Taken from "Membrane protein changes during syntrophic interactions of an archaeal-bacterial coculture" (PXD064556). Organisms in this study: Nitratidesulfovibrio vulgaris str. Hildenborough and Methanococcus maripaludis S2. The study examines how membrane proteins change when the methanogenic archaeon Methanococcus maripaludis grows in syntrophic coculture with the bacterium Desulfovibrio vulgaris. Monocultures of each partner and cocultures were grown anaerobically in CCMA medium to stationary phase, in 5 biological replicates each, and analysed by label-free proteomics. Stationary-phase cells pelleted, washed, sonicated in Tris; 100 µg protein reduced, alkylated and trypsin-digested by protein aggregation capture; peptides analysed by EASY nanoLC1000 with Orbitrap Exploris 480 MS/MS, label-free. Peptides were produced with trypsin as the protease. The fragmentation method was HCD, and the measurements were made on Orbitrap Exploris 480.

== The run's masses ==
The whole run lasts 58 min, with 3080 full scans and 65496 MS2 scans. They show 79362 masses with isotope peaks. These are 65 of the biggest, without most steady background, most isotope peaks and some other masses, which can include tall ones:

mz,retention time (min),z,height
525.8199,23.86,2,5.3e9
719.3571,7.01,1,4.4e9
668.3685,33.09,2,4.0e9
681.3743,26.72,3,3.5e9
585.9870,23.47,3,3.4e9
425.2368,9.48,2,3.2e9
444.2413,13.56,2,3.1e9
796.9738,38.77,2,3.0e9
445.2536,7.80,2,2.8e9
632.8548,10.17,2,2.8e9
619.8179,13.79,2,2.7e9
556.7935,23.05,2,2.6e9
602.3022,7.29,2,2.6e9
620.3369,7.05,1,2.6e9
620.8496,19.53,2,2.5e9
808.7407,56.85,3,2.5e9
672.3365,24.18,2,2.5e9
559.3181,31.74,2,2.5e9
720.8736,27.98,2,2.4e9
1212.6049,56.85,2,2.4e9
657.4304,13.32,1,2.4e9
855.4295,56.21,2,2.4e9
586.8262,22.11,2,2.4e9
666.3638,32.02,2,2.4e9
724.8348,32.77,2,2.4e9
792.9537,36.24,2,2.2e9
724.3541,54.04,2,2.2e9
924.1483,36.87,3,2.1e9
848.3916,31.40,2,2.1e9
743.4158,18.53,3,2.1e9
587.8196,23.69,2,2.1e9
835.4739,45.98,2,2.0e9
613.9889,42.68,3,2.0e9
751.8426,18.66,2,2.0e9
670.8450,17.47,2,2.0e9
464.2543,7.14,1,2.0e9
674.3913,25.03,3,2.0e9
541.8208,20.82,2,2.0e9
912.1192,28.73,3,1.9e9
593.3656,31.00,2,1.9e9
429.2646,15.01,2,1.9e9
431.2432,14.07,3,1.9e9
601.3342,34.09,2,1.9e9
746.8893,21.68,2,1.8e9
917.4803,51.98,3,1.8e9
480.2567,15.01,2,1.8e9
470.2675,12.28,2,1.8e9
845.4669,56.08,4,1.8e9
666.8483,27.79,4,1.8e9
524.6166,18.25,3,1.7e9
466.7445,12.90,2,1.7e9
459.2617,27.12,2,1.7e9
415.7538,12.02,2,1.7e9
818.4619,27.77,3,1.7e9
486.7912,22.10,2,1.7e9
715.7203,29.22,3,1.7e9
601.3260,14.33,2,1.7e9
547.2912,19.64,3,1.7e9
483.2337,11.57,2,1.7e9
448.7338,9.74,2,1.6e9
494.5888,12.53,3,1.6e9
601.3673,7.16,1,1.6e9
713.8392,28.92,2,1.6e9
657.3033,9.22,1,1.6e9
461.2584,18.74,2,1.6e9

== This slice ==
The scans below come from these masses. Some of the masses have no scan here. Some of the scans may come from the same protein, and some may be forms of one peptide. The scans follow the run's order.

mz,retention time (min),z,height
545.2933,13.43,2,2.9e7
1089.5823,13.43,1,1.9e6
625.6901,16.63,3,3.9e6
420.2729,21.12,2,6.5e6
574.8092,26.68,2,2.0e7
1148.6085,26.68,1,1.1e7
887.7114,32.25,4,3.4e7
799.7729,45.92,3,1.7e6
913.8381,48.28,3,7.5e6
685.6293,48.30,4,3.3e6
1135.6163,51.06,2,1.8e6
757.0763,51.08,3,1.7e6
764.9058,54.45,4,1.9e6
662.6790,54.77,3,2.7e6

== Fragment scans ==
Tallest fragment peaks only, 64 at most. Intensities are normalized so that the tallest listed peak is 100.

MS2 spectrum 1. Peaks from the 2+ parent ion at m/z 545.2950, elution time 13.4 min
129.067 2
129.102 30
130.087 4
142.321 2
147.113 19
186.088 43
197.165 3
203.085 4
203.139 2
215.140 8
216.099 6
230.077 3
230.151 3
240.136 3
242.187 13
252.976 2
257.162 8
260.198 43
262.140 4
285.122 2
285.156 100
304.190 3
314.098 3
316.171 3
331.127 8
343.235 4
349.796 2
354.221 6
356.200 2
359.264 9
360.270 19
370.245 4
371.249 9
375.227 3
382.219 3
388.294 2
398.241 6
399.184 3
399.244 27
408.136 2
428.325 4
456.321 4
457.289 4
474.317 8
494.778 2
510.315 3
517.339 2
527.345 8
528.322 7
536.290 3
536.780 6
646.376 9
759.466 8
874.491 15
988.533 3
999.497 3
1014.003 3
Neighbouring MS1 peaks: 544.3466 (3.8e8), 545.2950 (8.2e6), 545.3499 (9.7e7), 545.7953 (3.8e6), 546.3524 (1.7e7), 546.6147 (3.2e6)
Interpretation: TNDLEEKLK [confident]
Protein: Precorrin-2 C-20 methyltransferase (cbiL, Q6M0F2)
Annotated peaks: 129.102 (y1-18), 130.087 (y1-17), 147.113 (y1), 216.099 (b2), 242.187 (y2-18), 260.198 (y2), 314.098 (b3-17), 331.127 (b3), 388.294 (y3), 494.778 (y8^2+), 517.339 (y4), 536.290 (precursor-18^2+), 536.780 (precursor-17^2+), 646.376 (y5), 759.466 (y6), 874.491 (y7), 988.533 (y8)

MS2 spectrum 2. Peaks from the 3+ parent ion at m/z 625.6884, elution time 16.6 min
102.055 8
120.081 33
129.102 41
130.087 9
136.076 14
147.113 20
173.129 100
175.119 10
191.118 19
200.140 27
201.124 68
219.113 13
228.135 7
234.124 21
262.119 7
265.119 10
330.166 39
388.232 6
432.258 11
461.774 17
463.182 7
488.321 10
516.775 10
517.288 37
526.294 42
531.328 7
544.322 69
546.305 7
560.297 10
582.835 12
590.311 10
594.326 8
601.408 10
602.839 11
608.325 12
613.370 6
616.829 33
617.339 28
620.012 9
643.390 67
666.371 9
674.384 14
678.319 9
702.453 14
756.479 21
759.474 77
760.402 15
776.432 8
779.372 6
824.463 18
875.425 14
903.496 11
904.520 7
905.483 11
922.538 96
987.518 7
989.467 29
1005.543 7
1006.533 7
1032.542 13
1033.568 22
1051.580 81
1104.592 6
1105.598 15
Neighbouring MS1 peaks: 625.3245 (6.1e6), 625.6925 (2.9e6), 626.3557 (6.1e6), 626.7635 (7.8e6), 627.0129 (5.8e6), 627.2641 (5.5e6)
Interpretation: NLKDKKDNYLVGVVNR [confident]
Protein: Precorrin-2 C-20 methyltransferase (cbiL, Q6M0F2)
Annotated peaks: 136.076 (imm Y), 175.119 (y1), 200.140 (a2), 228.135 (b2), 388.232 (y3), 517.288 (y9^2+), 544.322 (y5), 560.297 (b9^2+), 608.325 (b10-17^2+), 616.829 (b10^2+), 620.012 (precursor-17^3+), 643.390 (y6), 666.371 (b11^2+), 756.479 (y7), 760.402 (y13^2+), 824.463 (y14^2+), 1033.568 (y9)

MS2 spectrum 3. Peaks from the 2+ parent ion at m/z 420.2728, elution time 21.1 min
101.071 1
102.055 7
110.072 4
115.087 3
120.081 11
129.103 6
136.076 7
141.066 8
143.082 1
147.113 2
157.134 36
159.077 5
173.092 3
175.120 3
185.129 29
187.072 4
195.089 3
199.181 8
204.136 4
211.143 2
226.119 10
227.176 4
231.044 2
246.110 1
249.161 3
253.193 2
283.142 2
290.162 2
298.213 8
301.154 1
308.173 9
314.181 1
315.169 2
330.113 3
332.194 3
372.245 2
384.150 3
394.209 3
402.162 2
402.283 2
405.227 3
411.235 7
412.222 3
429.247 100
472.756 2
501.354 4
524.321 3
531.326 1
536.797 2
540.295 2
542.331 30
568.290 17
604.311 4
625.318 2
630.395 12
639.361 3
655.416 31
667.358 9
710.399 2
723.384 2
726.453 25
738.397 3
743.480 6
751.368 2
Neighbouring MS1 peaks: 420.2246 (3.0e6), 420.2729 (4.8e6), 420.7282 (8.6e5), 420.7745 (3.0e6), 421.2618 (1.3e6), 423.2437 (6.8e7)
Interpretation: LAILPQGK [confident]
Protein: Precorrin-2 C-20 methyltransferase (cbiL, Q6M0F2)
Annotated peaks: 101.071 (imm Q), 129.103 (y1-18), 147.113 (y1), 157.134 (a2), 185.129 (b2), 199.181 (internal IL-28), 204.136 (y2), 211.143 (internal LP), 226.119 (internal PQ), 227.176 (internal IL), 283.142 (internal PQG), 298.213 (b3), 314.181 (y3-18), 315.169 (y3-17), 332.194 (y3), 411.235 (y4-18), 412.222 (y4-17), 429.247 (y4), 542.331 (y5), 655.416 (y6), 726.453 (y7)

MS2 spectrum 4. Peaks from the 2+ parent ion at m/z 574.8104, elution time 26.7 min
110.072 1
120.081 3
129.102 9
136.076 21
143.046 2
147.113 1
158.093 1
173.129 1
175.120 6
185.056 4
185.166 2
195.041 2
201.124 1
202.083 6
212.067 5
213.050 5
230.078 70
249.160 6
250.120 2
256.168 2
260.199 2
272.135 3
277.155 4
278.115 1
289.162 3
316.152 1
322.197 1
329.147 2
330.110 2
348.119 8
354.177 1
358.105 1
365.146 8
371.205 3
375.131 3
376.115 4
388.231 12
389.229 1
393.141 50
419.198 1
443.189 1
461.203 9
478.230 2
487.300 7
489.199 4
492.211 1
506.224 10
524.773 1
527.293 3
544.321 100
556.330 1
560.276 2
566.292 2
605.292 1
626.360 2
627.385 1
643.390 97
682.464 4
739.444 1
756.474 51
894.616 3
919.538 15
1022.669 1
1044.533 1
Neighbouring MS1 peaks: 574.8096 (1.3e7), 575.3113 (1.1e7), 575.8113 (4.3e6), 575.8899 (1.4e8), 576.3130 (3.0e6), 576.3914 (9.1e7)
Compared with scan 2, the neutral mass is about 726.44 Da lighter. Recurring here: that scan's y1, y3, y5, y6 and y7.
Interpretation: DNYLVGVVNR [confident]
Protein: Precorrin-2 C-20 methyltransferase (cbiL, Q6M0F2)
Annotated peaks: 136.076 (imm Y), 158.093 (y1-17), 175.120 (y1), 202.083 (a2), 212.067 (b2-18), 213.050 (b2-17), 230.078 (b2), 249.160 (internal YL-28), 250.120 (internal NY-28), 256.168 (internal VGV), 272.135 (y2-17), 277.155 (internal YL), 278.115 (internal NY), 289.162 (y2), 322.197 (y6^2+), 365.146 (a3), 371.205 (y3-17), 375.131 (b3-18), 376.115 (b3-17), 388.231 (y3), 393.141 (b3), 478.230 (a4), 487.300 (y4), 489.199 (b4-17), 506.224 (b4), 527.293 (y5-17), 544.321 (y5), 566.292 (precursor-17^2+), 605.292 (b5), 626.360 (y6-17), 643.390 (y6), 739.444 (y7-17), 756.474 (y7), 919.538 (y8)

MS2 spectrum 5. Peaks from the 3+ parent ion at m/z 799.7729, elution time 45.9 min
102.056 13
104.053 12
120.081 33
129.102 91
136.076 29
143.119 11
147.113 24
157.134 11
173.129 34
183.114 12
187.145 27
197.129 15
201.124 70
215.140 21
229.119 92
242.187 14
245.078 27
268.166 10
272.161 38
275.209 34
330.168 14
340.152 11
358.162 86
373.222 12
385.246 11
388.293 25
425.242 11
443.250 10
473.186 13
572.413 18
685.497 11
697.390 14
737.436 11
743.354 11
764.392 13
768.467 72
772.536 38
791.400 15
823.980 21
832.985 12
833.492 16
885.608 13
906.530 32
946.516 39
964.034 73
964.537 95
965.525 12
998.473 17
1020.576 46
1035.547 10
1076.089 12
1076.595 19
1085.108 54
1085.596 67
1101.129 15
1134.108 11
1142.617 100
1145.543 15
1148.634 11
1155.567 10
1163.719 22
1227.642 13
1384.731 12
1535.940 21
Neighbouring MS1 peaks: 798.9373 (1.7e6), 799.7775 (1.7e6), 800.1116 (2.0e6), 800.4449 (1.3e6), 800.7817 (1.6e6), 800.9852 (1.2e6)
Interpretation: IDEIDFEPFKDYLSLAIIKK [confident]
Protein: Precorrin-2 C-20 methyltransferase (cbiL, Q6M0F2)
Annotated peaks: 102.056 (imm E), 120.081 (imm F), 129.102 (y1-18), 136.076 (imm Y), 147.113 (y1), 201.124 (a2), 229.119 (b2), 242.187 (internal IK), 245.078 (internal DE), 272.161 (internal SLA), 275.209 (y2), 330.168 (a3), 340.152 (b3-18), 358.162 (b3), 373.222 (internal PFK), 385.246 (internal LSLA), 388.293 (y3), 473.186 (internal DEID), 572.413 (y5), 685.497 (y6), 768.467 (y13^2+), 772.536 (y7), 823.980 (y14-18^2+), 832.985 (y14^2+), 833.492 (y14^2+ 13C), 885.608 (y8), 906.530 (y15^2+), 964.034 (y16^2+), 964.537 (y16^2+ 13C), 1020.576 (y17^2+), 1076.089 (y18-18^2+), 1076.595 (y18-17^2+), 1085.108 (y18^2+), 1134.108 (y19-17^2+), 1142.617 (y19^2+), 1163.719 (y10), 1535.940 (y13)

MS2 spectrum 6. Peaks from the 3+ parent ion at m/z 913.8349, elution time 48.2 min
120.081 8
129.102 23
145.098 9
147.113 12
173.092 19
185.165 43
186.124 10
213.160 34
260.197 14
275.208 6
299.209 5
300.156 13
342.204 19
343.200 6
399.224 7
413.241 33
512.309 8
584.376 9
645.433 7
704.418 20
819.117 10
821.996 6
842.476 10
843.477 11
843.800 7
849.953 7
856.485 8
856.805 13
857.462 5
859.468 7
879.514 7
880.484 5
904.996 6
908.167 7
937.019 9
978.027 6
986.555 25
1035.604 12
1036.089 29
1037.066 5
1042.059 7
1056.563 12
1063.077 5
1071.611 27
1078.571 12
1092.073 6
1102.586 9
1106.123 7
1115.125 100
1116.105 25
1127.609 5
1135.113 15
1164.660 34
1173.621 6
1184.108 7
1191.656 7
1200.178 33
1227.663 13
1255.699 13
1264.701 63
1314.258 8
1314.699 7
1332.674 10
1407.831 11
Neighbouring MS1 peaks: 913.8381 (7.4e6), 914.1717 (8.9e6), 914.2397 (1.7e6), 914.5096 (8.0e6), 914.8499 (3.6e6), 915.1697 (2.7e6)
Interpretation: TALGKIDEIDFEPFKDYLSLAIIK [fairly confident]
Protein: Precorrin-2 C-20 methyltransferase (cbiL, Q6M0F2)
Annotated peaks: 120.081 (imm F), 129.102 (y1-18), 145.098 (a2), 147.113 (y1), 173.092 (b2), 260.197 (y2), 299.209 (internal LGK), 343.200 (b4), 584.376 (b6), 704.418 (y12^2+), 842.476 (y14^2+), 908.167 (precursor-17^3+), 1035.604 (y9), 1056.563 (b10), 1078.571 (y18^2+), 1135.113 (y19^2+), 1184.108 (b21^2+), 1227.663 (y21^2+), 1332.674 (b12), 1407.831 (y12)

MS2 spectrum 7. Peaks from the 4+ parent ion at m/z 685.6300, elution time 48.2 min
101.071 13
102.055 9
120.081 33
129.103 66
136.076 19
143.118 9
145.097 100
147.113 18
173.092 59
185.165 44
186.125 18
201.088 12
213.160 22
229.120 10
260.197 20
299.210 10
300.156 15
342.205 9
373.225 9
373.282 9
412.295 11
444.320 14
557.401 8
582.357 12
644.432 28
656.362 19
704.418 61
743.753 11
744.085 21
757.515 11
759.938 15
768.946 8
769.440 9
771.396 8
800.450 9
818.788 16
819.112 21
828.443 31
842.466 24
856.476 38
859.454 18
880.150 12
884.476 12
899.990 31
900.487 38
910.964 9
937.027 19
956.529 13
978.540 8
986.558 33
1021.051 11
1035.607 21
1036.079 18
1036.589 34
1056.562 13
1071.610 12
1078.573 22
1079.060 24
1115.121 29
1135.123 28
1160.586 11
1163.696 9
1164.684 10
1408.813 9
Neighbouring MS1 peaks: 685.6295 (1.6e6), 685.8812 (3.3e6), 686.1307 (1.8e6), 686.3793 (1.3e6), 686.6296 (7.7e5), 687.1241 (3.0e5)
Same neutral mass as scan 6, at another charge and at about the same time. Shared peaks include that scan's b10, y1, y2, y9, y12^2+, y14^2+, y18^2+ and y19^2+.
Interpretation: TALGKIDEIDFEPFKDYLSLAIIK [confident]
Protein: Precorrin-2 C-20 methyltransferase (cbiL, Q6M0F2)
Annotated peaks: 102.055 (imm E), 120.081 (imm F), 129.103 (y1-18), 136.076 (imm Y), 145.097 (a2), 147.113 (y1), 173.092 (b2), 186.125 (internal GK), 229.120 (internal ID), 260.197 (y2), 299.210 (internal LGK), 373.225 (internal PFK), 373.282 (y3), 412.295 (internal LGKI), 444.320 (y4), 557.401 (y5), 582.357 (y10^2+), 644.432 (y6), 704.418 (y12^2+), 757.515 (y7), 759.938 (y13-18^2+), 768.946 (y13^2+), 800.450 (a8), 818.788 (y21^3+), 828.443 (b8), 842.466 (y14^2+), 856.476 (y22^3+), 880.150 (y23^3+), 899.990 (y15^2+), 900.487 (y15^2+ 13C), 956.529 (y16^2+), 1021.051 (y17^2+), 1035.607 (y9), 1056.562 (b10), 1078.573 (y18^2+), 1135.123 (y19^2+), 1163.696 (y10)

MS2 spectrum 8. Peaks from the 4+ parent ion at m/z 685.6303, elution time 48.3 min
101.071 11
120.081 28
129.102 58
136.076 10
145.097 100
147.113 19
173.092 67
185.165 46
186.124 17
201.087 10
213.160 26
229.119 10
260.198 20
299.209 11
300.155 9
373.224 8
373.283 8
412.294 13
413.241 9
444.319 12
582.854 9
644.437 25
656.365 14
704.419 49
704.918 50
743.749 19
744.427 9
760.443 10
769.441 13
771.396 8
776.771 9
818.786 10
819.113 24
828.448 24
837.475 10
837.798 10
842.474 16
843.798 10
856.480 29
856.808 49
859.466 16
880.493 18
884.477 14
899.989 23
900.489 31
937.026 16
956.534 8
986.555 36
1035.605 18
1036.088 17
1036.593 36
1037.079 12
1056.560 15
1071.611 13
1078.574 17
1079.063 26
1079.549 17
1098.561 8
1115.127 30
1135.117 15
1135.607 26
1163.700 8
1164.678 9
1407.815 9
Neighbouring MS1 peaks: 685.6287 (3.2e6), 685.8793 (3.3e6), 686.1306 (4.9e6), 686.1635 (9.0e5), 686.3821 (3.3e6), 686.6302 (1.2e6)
The same precursor as scan 7 and at about the same time. Shared peaks include scan 7's y12^2+, y14^2+, y15^2+, y16^2+, y18^2+, y19^2+, y21^3+ and y22^3+.
Interpretation: TALGKIDEIDFEPFKDYLSLAIIK [confident]
Protein: Precorrin-2 C-20 methyltransferase (cbiL, Q6M0F2)
Annotated peaks: 120.081 (imm F), 129.102 (y1-18), 136.076 (imm Y), 145.097 (a2), 147.113 (y1), 173.092 (b2), 260.198 (y2), 299.209 (internal LGK), 373.224 (internal PFK), 373.283 (y3), 412.294 (internal LGKI), 444.319 (y4), 644.437 (y6), 704.419 (y12^2+), 704.918 (y12^2+ 13C), 818.786 (y21^3+), 819.113 (y21^3+ 13C), 828.448 (b8), 842.474 (y14^2+), 856.480 (y22^3+), 856.808 (y22^3+ 13C), 899.989 (y15^2+), 900.489 (y15^2+ 13C), 956.534 (y16^2+), 1035.605 (y9), 1056.560 (b10), 1078.574 (y18^2+), 1135.117 (y19^2+), 1163.700 (y10), 1407.815 (y12)

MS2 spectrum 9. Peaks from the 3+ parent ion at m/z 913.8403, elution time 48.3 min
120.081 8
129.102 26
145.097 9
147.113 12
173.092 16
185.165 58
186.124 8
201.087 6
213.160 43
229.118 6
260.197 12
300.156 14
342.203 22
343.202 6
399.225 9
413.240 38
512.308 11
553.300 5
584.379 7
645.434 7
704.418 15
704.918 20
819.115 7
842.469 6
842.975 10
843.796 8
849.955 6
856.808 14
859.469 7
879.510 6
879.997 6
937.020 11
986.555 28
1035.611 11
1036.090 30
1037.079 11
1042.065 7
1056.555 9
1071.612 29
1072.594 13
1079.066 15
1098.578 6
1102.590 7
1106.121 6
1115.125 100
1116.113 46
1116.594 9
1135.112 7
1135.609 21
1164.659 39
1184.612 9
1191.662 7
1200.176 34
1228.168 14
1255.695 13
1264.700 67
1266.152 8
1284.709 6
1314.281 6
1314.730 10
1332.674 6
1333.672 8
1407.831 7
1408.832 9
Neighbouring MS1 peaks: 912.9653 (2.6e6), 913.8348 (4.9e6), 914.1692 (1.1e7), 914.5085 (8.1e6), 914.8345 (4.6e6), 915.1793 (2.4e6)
The same neutral mass as scan 8, in a different charge state and at about the same time. Shared peaks include that scan's b10, y1, y2, y9, y12, y12^2+, y14^2+ and y19^2+.
Interpretation: TALGKIDEIDFEPFKDYLSLAIIK [fairly confident]
Protein: Precorrin-2 C-20 methyltransferase (cbiL, Q6M0F2)
Annotated peaks: 120.081 (imm F), 129.102 (y1-18), 145.097 (a2), 147.113 (y1), 173.092 (b2), 260.197 (y2), 343.202 (b4), 584.379 (b6), 704.418 (y12^2+), 704.918 (y12^2+ 13C), 842.469 (y14^2+), 842.975 (y14^2+ 13C), 1035.611 (y9), 1056.555 (b10), 1135.112 (y19^2+), 1332.674 (b12), 1333.672 (b12 13C), 1407.831 (y12), 1408.832 (y12 13C)

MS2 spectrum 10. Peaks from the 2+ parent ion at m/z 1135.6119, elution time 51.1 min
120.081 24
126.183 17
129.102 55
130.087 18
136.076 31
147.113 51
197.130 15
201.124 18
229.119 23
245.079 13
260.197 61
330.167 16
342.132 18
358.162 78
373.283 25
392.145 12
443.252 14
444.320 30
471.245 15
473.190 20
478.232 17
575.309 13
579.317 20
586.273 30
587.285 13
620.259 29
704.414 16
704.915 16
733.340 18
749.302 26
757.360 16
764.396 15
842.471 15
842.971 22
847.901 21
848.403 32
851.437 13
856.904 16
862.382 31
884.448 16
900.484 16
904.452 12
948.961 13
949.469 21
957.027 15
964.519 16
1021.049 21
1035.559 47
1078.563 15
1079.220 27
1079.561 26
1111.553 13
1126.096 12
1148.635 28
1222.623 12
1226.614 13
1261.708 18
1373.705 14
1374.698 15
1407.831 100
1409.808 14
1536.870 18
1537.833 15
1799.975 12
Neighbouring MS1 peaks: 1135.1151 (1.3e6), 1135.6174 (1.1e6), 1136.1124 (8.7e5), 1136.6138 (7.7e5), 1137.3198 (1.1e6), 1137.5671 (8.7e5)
Interpretation: IDEIDFEPFKDYLSLAIIK selected as M+1 [confident]
Protein: Precorrin-2 C-20 methyltransferase (cbiL, Q6M0F2)
Annotated peaks: 120.081 (imm F), 129.102 (y1-18), 130.087 (y1-17), 136.076 (imm Y), 147.113 (y1), 201.124 (a2), 229.119 (b2), 245.079 (internal DE), 260.197 (y2), 330.167 (a3), 358.162 (b3), 373.283 (y3), 392.145 (internal DFE), 443.252 (a4), 444.320 (y4), 471.245 (b4), 473.190 (internal DEID), 586.273 (b5), 704.414 (y12^2+), 704.915 (y12^2+ 13C), 733.340 (b6), 764.396 (internal PFKDYL), 842.471 (y14^2+), 842.971 (y14^2+ 13C), 847.901 (b14-18^2+), 848.403 (b14-17^2+), 856.904 (b14^2+), 862.382 (b7), 904.452 (b15-18^2+), 948.961 (b16^2+), 949.469 (b16^2+ 13C), 1021.049 (y17^2+), 1078.563 (y18^2+), 1126.096 (precursor-18^2+), 1407.831 (y12), 1536.870 (y13)

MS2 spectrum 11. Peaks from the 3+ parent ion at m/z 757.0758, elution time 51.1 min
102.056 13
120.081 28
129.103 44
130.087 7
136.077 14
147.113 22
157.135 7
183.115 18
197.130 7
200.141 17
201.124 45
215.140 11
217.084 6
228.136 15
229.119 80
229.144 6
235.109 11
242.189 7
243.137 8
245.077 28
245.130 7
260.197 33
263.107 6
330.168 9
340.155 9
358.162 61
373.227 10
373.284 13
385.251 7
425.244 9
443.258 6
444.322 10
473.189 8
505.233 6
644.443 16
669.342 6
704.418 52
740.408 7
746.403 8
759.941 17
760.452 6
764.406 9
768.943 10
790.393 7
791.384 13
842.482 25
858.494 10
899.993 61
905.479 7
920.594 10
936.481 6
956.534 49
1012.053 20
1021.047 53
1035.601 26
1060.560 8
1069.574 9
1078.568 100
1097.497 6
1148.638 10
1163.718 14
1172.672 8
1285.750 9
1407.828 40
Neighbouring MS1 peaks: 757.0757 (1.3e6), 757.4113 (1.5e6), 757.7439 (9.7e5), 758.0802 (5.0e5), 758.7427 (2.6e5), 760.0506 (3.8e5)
Compared with scan 5, this peptide measures about 128.09 Da lighter. The peaks in common include scan 5's b2, b3 and y1. Moved by the same mass, divided by the ion's charge: that scan's y3 to 260.197 (y2 here), y5 to 444.322 (y4 here), y7 to 644.443 (y6 here), y13 to 1407.828 (y12 here), y13^2+ to 704.418 (y12^2+ here).
Interpretation: IDEIDFEPFKDYLSLAIIK [confident]
Protein: Precorrin-2 C-20 methyltransferase (cbiL, Q6M0F2)
Annotated peaks: 102.056 (imm E), 120.081 (imm F), 129.103 (y1-18), 130.087 (y1-17), 136.077 (imm Y), 147.113 (y1), 201.124 (a2), 215.140 (internal EI-28), 217.084 (internal DE-28), 229.119 (b2), 235.109 (internal DF-28), 242.189 (y2-18), 243.137 (internal EI), 245.077 (internal DE), 245.130 (internal PF), 260.197 (y2), 263.107 (internal DF), 330.168 (a3), 340.155 (b3-18), 358.162 (b3), 373.227 (internal PFK), 373.284 (y3), 444.322 (y4), 473.189 (internal DEID), 505.233 (internal EIDF), 644.443 (y6), 704.418 (y12^2+), 759.941 (y13-18^2+), 764.406 (internal PFKDYL), 768.943 (y13^2+), 842.482 (y14^2+), 899.993 (y15^2+), 920.594 (y8), 956.534 (y16^2+), 1012.053 (y17-18^2+), 1021.047 (y17^2+), 1035.601 (y9), 1069.574 (y18-18^2+), 1078.568 (y18^2+), 1163.718 (y10), 1407.828 (y12)

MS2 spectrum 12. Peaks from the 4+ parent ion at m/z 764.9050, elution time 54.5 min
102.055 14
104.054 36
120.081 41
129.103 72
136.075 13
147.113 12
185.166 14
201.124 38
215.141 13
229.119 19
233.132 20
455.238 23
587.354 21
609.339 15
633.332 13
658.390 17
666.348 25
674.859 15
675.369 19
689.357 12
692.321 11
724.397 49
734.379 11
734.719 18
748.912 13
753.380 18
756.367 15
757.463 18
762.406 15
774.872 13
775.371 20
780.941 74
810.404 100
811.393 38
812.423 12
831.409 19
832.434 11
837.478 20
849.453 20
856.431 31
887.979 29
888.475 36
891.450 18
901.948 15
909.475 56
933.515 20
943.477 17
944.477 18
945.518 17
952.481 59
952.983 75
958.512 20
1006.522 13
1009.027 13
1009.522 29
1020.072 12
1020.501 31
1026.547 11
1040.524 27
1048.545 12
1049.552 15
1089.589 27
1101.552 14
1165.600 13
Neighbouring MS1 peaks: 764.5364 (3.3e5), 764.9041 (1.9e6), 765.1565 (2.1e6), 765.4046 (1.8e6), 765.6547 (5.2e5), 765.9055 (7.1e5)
Interpretation: DLEKYLEEFDTLIVMKTNDLEEKLK [confident]
Protein: Precorrin-2 C-20 methyltransferase (cbiL, Q6M0F2)
Annotated peaks: 102.055 (imm E), 104.054 (imm M), 120.081 (imm F), 129.103 (y1-18), 136.075 (imm Y), 147.113 (y1), 201.124 (a2), 229.119 (b2), 609.339 (y10^2+), 666.348 (y11-17^2+), 674.859 (y11^2+), 692.321 (b11^2+), 724.397 (y12^2+), 762.406 (b6), 780.941 (y13^2+), 837.478 (y14^2+), 891.450 (b7), 945.518 (y16^2+), 1020.501 (b8), 1089.589 (y9)

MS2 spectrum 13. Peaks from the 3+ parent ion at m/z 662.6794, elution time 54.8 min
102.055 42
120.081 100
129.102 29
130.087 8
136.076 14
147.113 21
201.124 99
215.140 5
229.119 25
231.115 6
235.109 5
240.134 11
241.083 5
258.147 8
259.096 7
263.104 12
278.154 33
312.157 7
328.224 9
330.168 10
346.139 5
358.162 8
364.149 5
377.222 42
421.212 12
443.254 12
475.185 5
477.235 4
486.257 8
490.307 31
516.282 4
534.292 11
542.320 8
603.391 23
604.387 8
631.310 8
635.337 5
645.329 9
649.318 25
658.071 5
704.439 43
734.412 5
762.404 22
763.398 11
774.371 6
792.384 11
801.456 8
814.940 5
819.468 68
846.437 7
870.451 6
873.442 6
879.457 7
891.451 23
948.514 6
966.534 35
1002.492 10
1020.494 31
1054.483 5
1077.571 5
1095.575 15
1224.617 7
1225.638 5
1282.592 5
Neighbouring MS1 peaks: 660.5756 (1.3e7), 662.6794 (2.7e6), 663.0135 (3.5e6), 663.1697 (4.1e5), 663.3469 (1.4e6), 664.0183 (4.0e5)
Relative to scan 12, the neutral mass is about 1070.57 Da lighter. Recurring here: scan 12's b2, b6, b7, b8 and y1.
Interpretation: DLEKYLEEFDTLIVMK [confident]
Protein: Precorrin-2 C-20 methyltransferase (cbiL, Q6M0F2)
Annotated peaks: 102.055 (imm E), 120.081 (imm F), 129.102 (y1-18), 130.087 (y1-17), 136.076 (imm Y), 147.113 (y1), 201.124 (a2), 215.140 (internal TL), 229.119 (b2), 231.115 (internal VM), 235.109 (internal FD-28), 240.134 (internal EK-18), 258.147 (internal EK), 263.104 (internal FD), 278.154 (y2), 328.224 (internal TLI), 330.168 (a3), 346.139 (internal FDT-18), 358.162 (b3), 364.149 (internal FDT), 377.222 (y3), 421.212 (internal EKY), 443.254 (internal DTLI), 477.235 (internal FDTL), 486.257 (b4), 490.307 (y4), 534.292 (internal LEKY), 603.391 (y5), 631.310 (b5-18), 649.318 (b5), 704.439 (y6), 734.412 (a6), 762.404 (b6), 801.456 (y7-18), 814.940 (y13^2+), 819.468 (y7), 870.451 (y14-18^2+), 873.442 (b7-18), 879.457 (y14^2+), 891.451 (b7), 966.534 (y8), 1020.494 (b8), 1077.571 (y9-18), 1095.575 (y9), 1224.617 (y10), 1282.592 (b10)

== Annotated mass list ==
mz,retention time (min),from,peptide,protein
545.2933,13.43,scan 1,TNDLEEKLK,cbiL
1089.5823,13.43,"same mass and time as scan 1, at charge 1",TNDLEEKLK,cbiL
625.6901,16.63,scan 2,NLKDKKDNYLVGVVNR,cbiL
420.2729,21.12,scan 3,LAILPQGK,cbiL
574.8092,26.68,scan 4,DNYLVGVVNR,cbiL
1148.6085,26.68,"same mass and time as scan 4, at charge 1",DNYLVGVVNR,cbiL
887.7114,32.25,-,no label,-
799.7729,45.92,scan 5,IDEIDFEPFKDYLSLAIIKK,cbiL
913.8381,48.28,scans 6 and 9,TALGKIDEIDFEPFKDYLSLAIIK,cbiL
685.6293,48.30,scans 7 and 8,TALGKIDEIDFEPFKDYLSLAIIK,cbiL
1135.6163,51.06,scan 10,IDEIDFEPFKDYLSLAIIK selected as M+1,cbiL
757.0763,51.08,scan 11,IDEIDFEPFKDYLSLAIIK,cbiL
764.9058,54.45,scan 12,DLEKYLEEFDTLIVMKTNDLEEKLK,cbiL
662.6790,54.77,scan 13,DLEKYLEEFDTLIVMK,cbiL

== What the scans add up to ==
- Scans 1, 2, 3, 4, 5, 6, 7, 8, 9, 10, 11, 12 and 13: 9 peptides of Precorrin-2 C-20 methyltransferase (cbiL, Q6M0F2). These scans cover residues 146-194 and 202-226 of its 228 residues.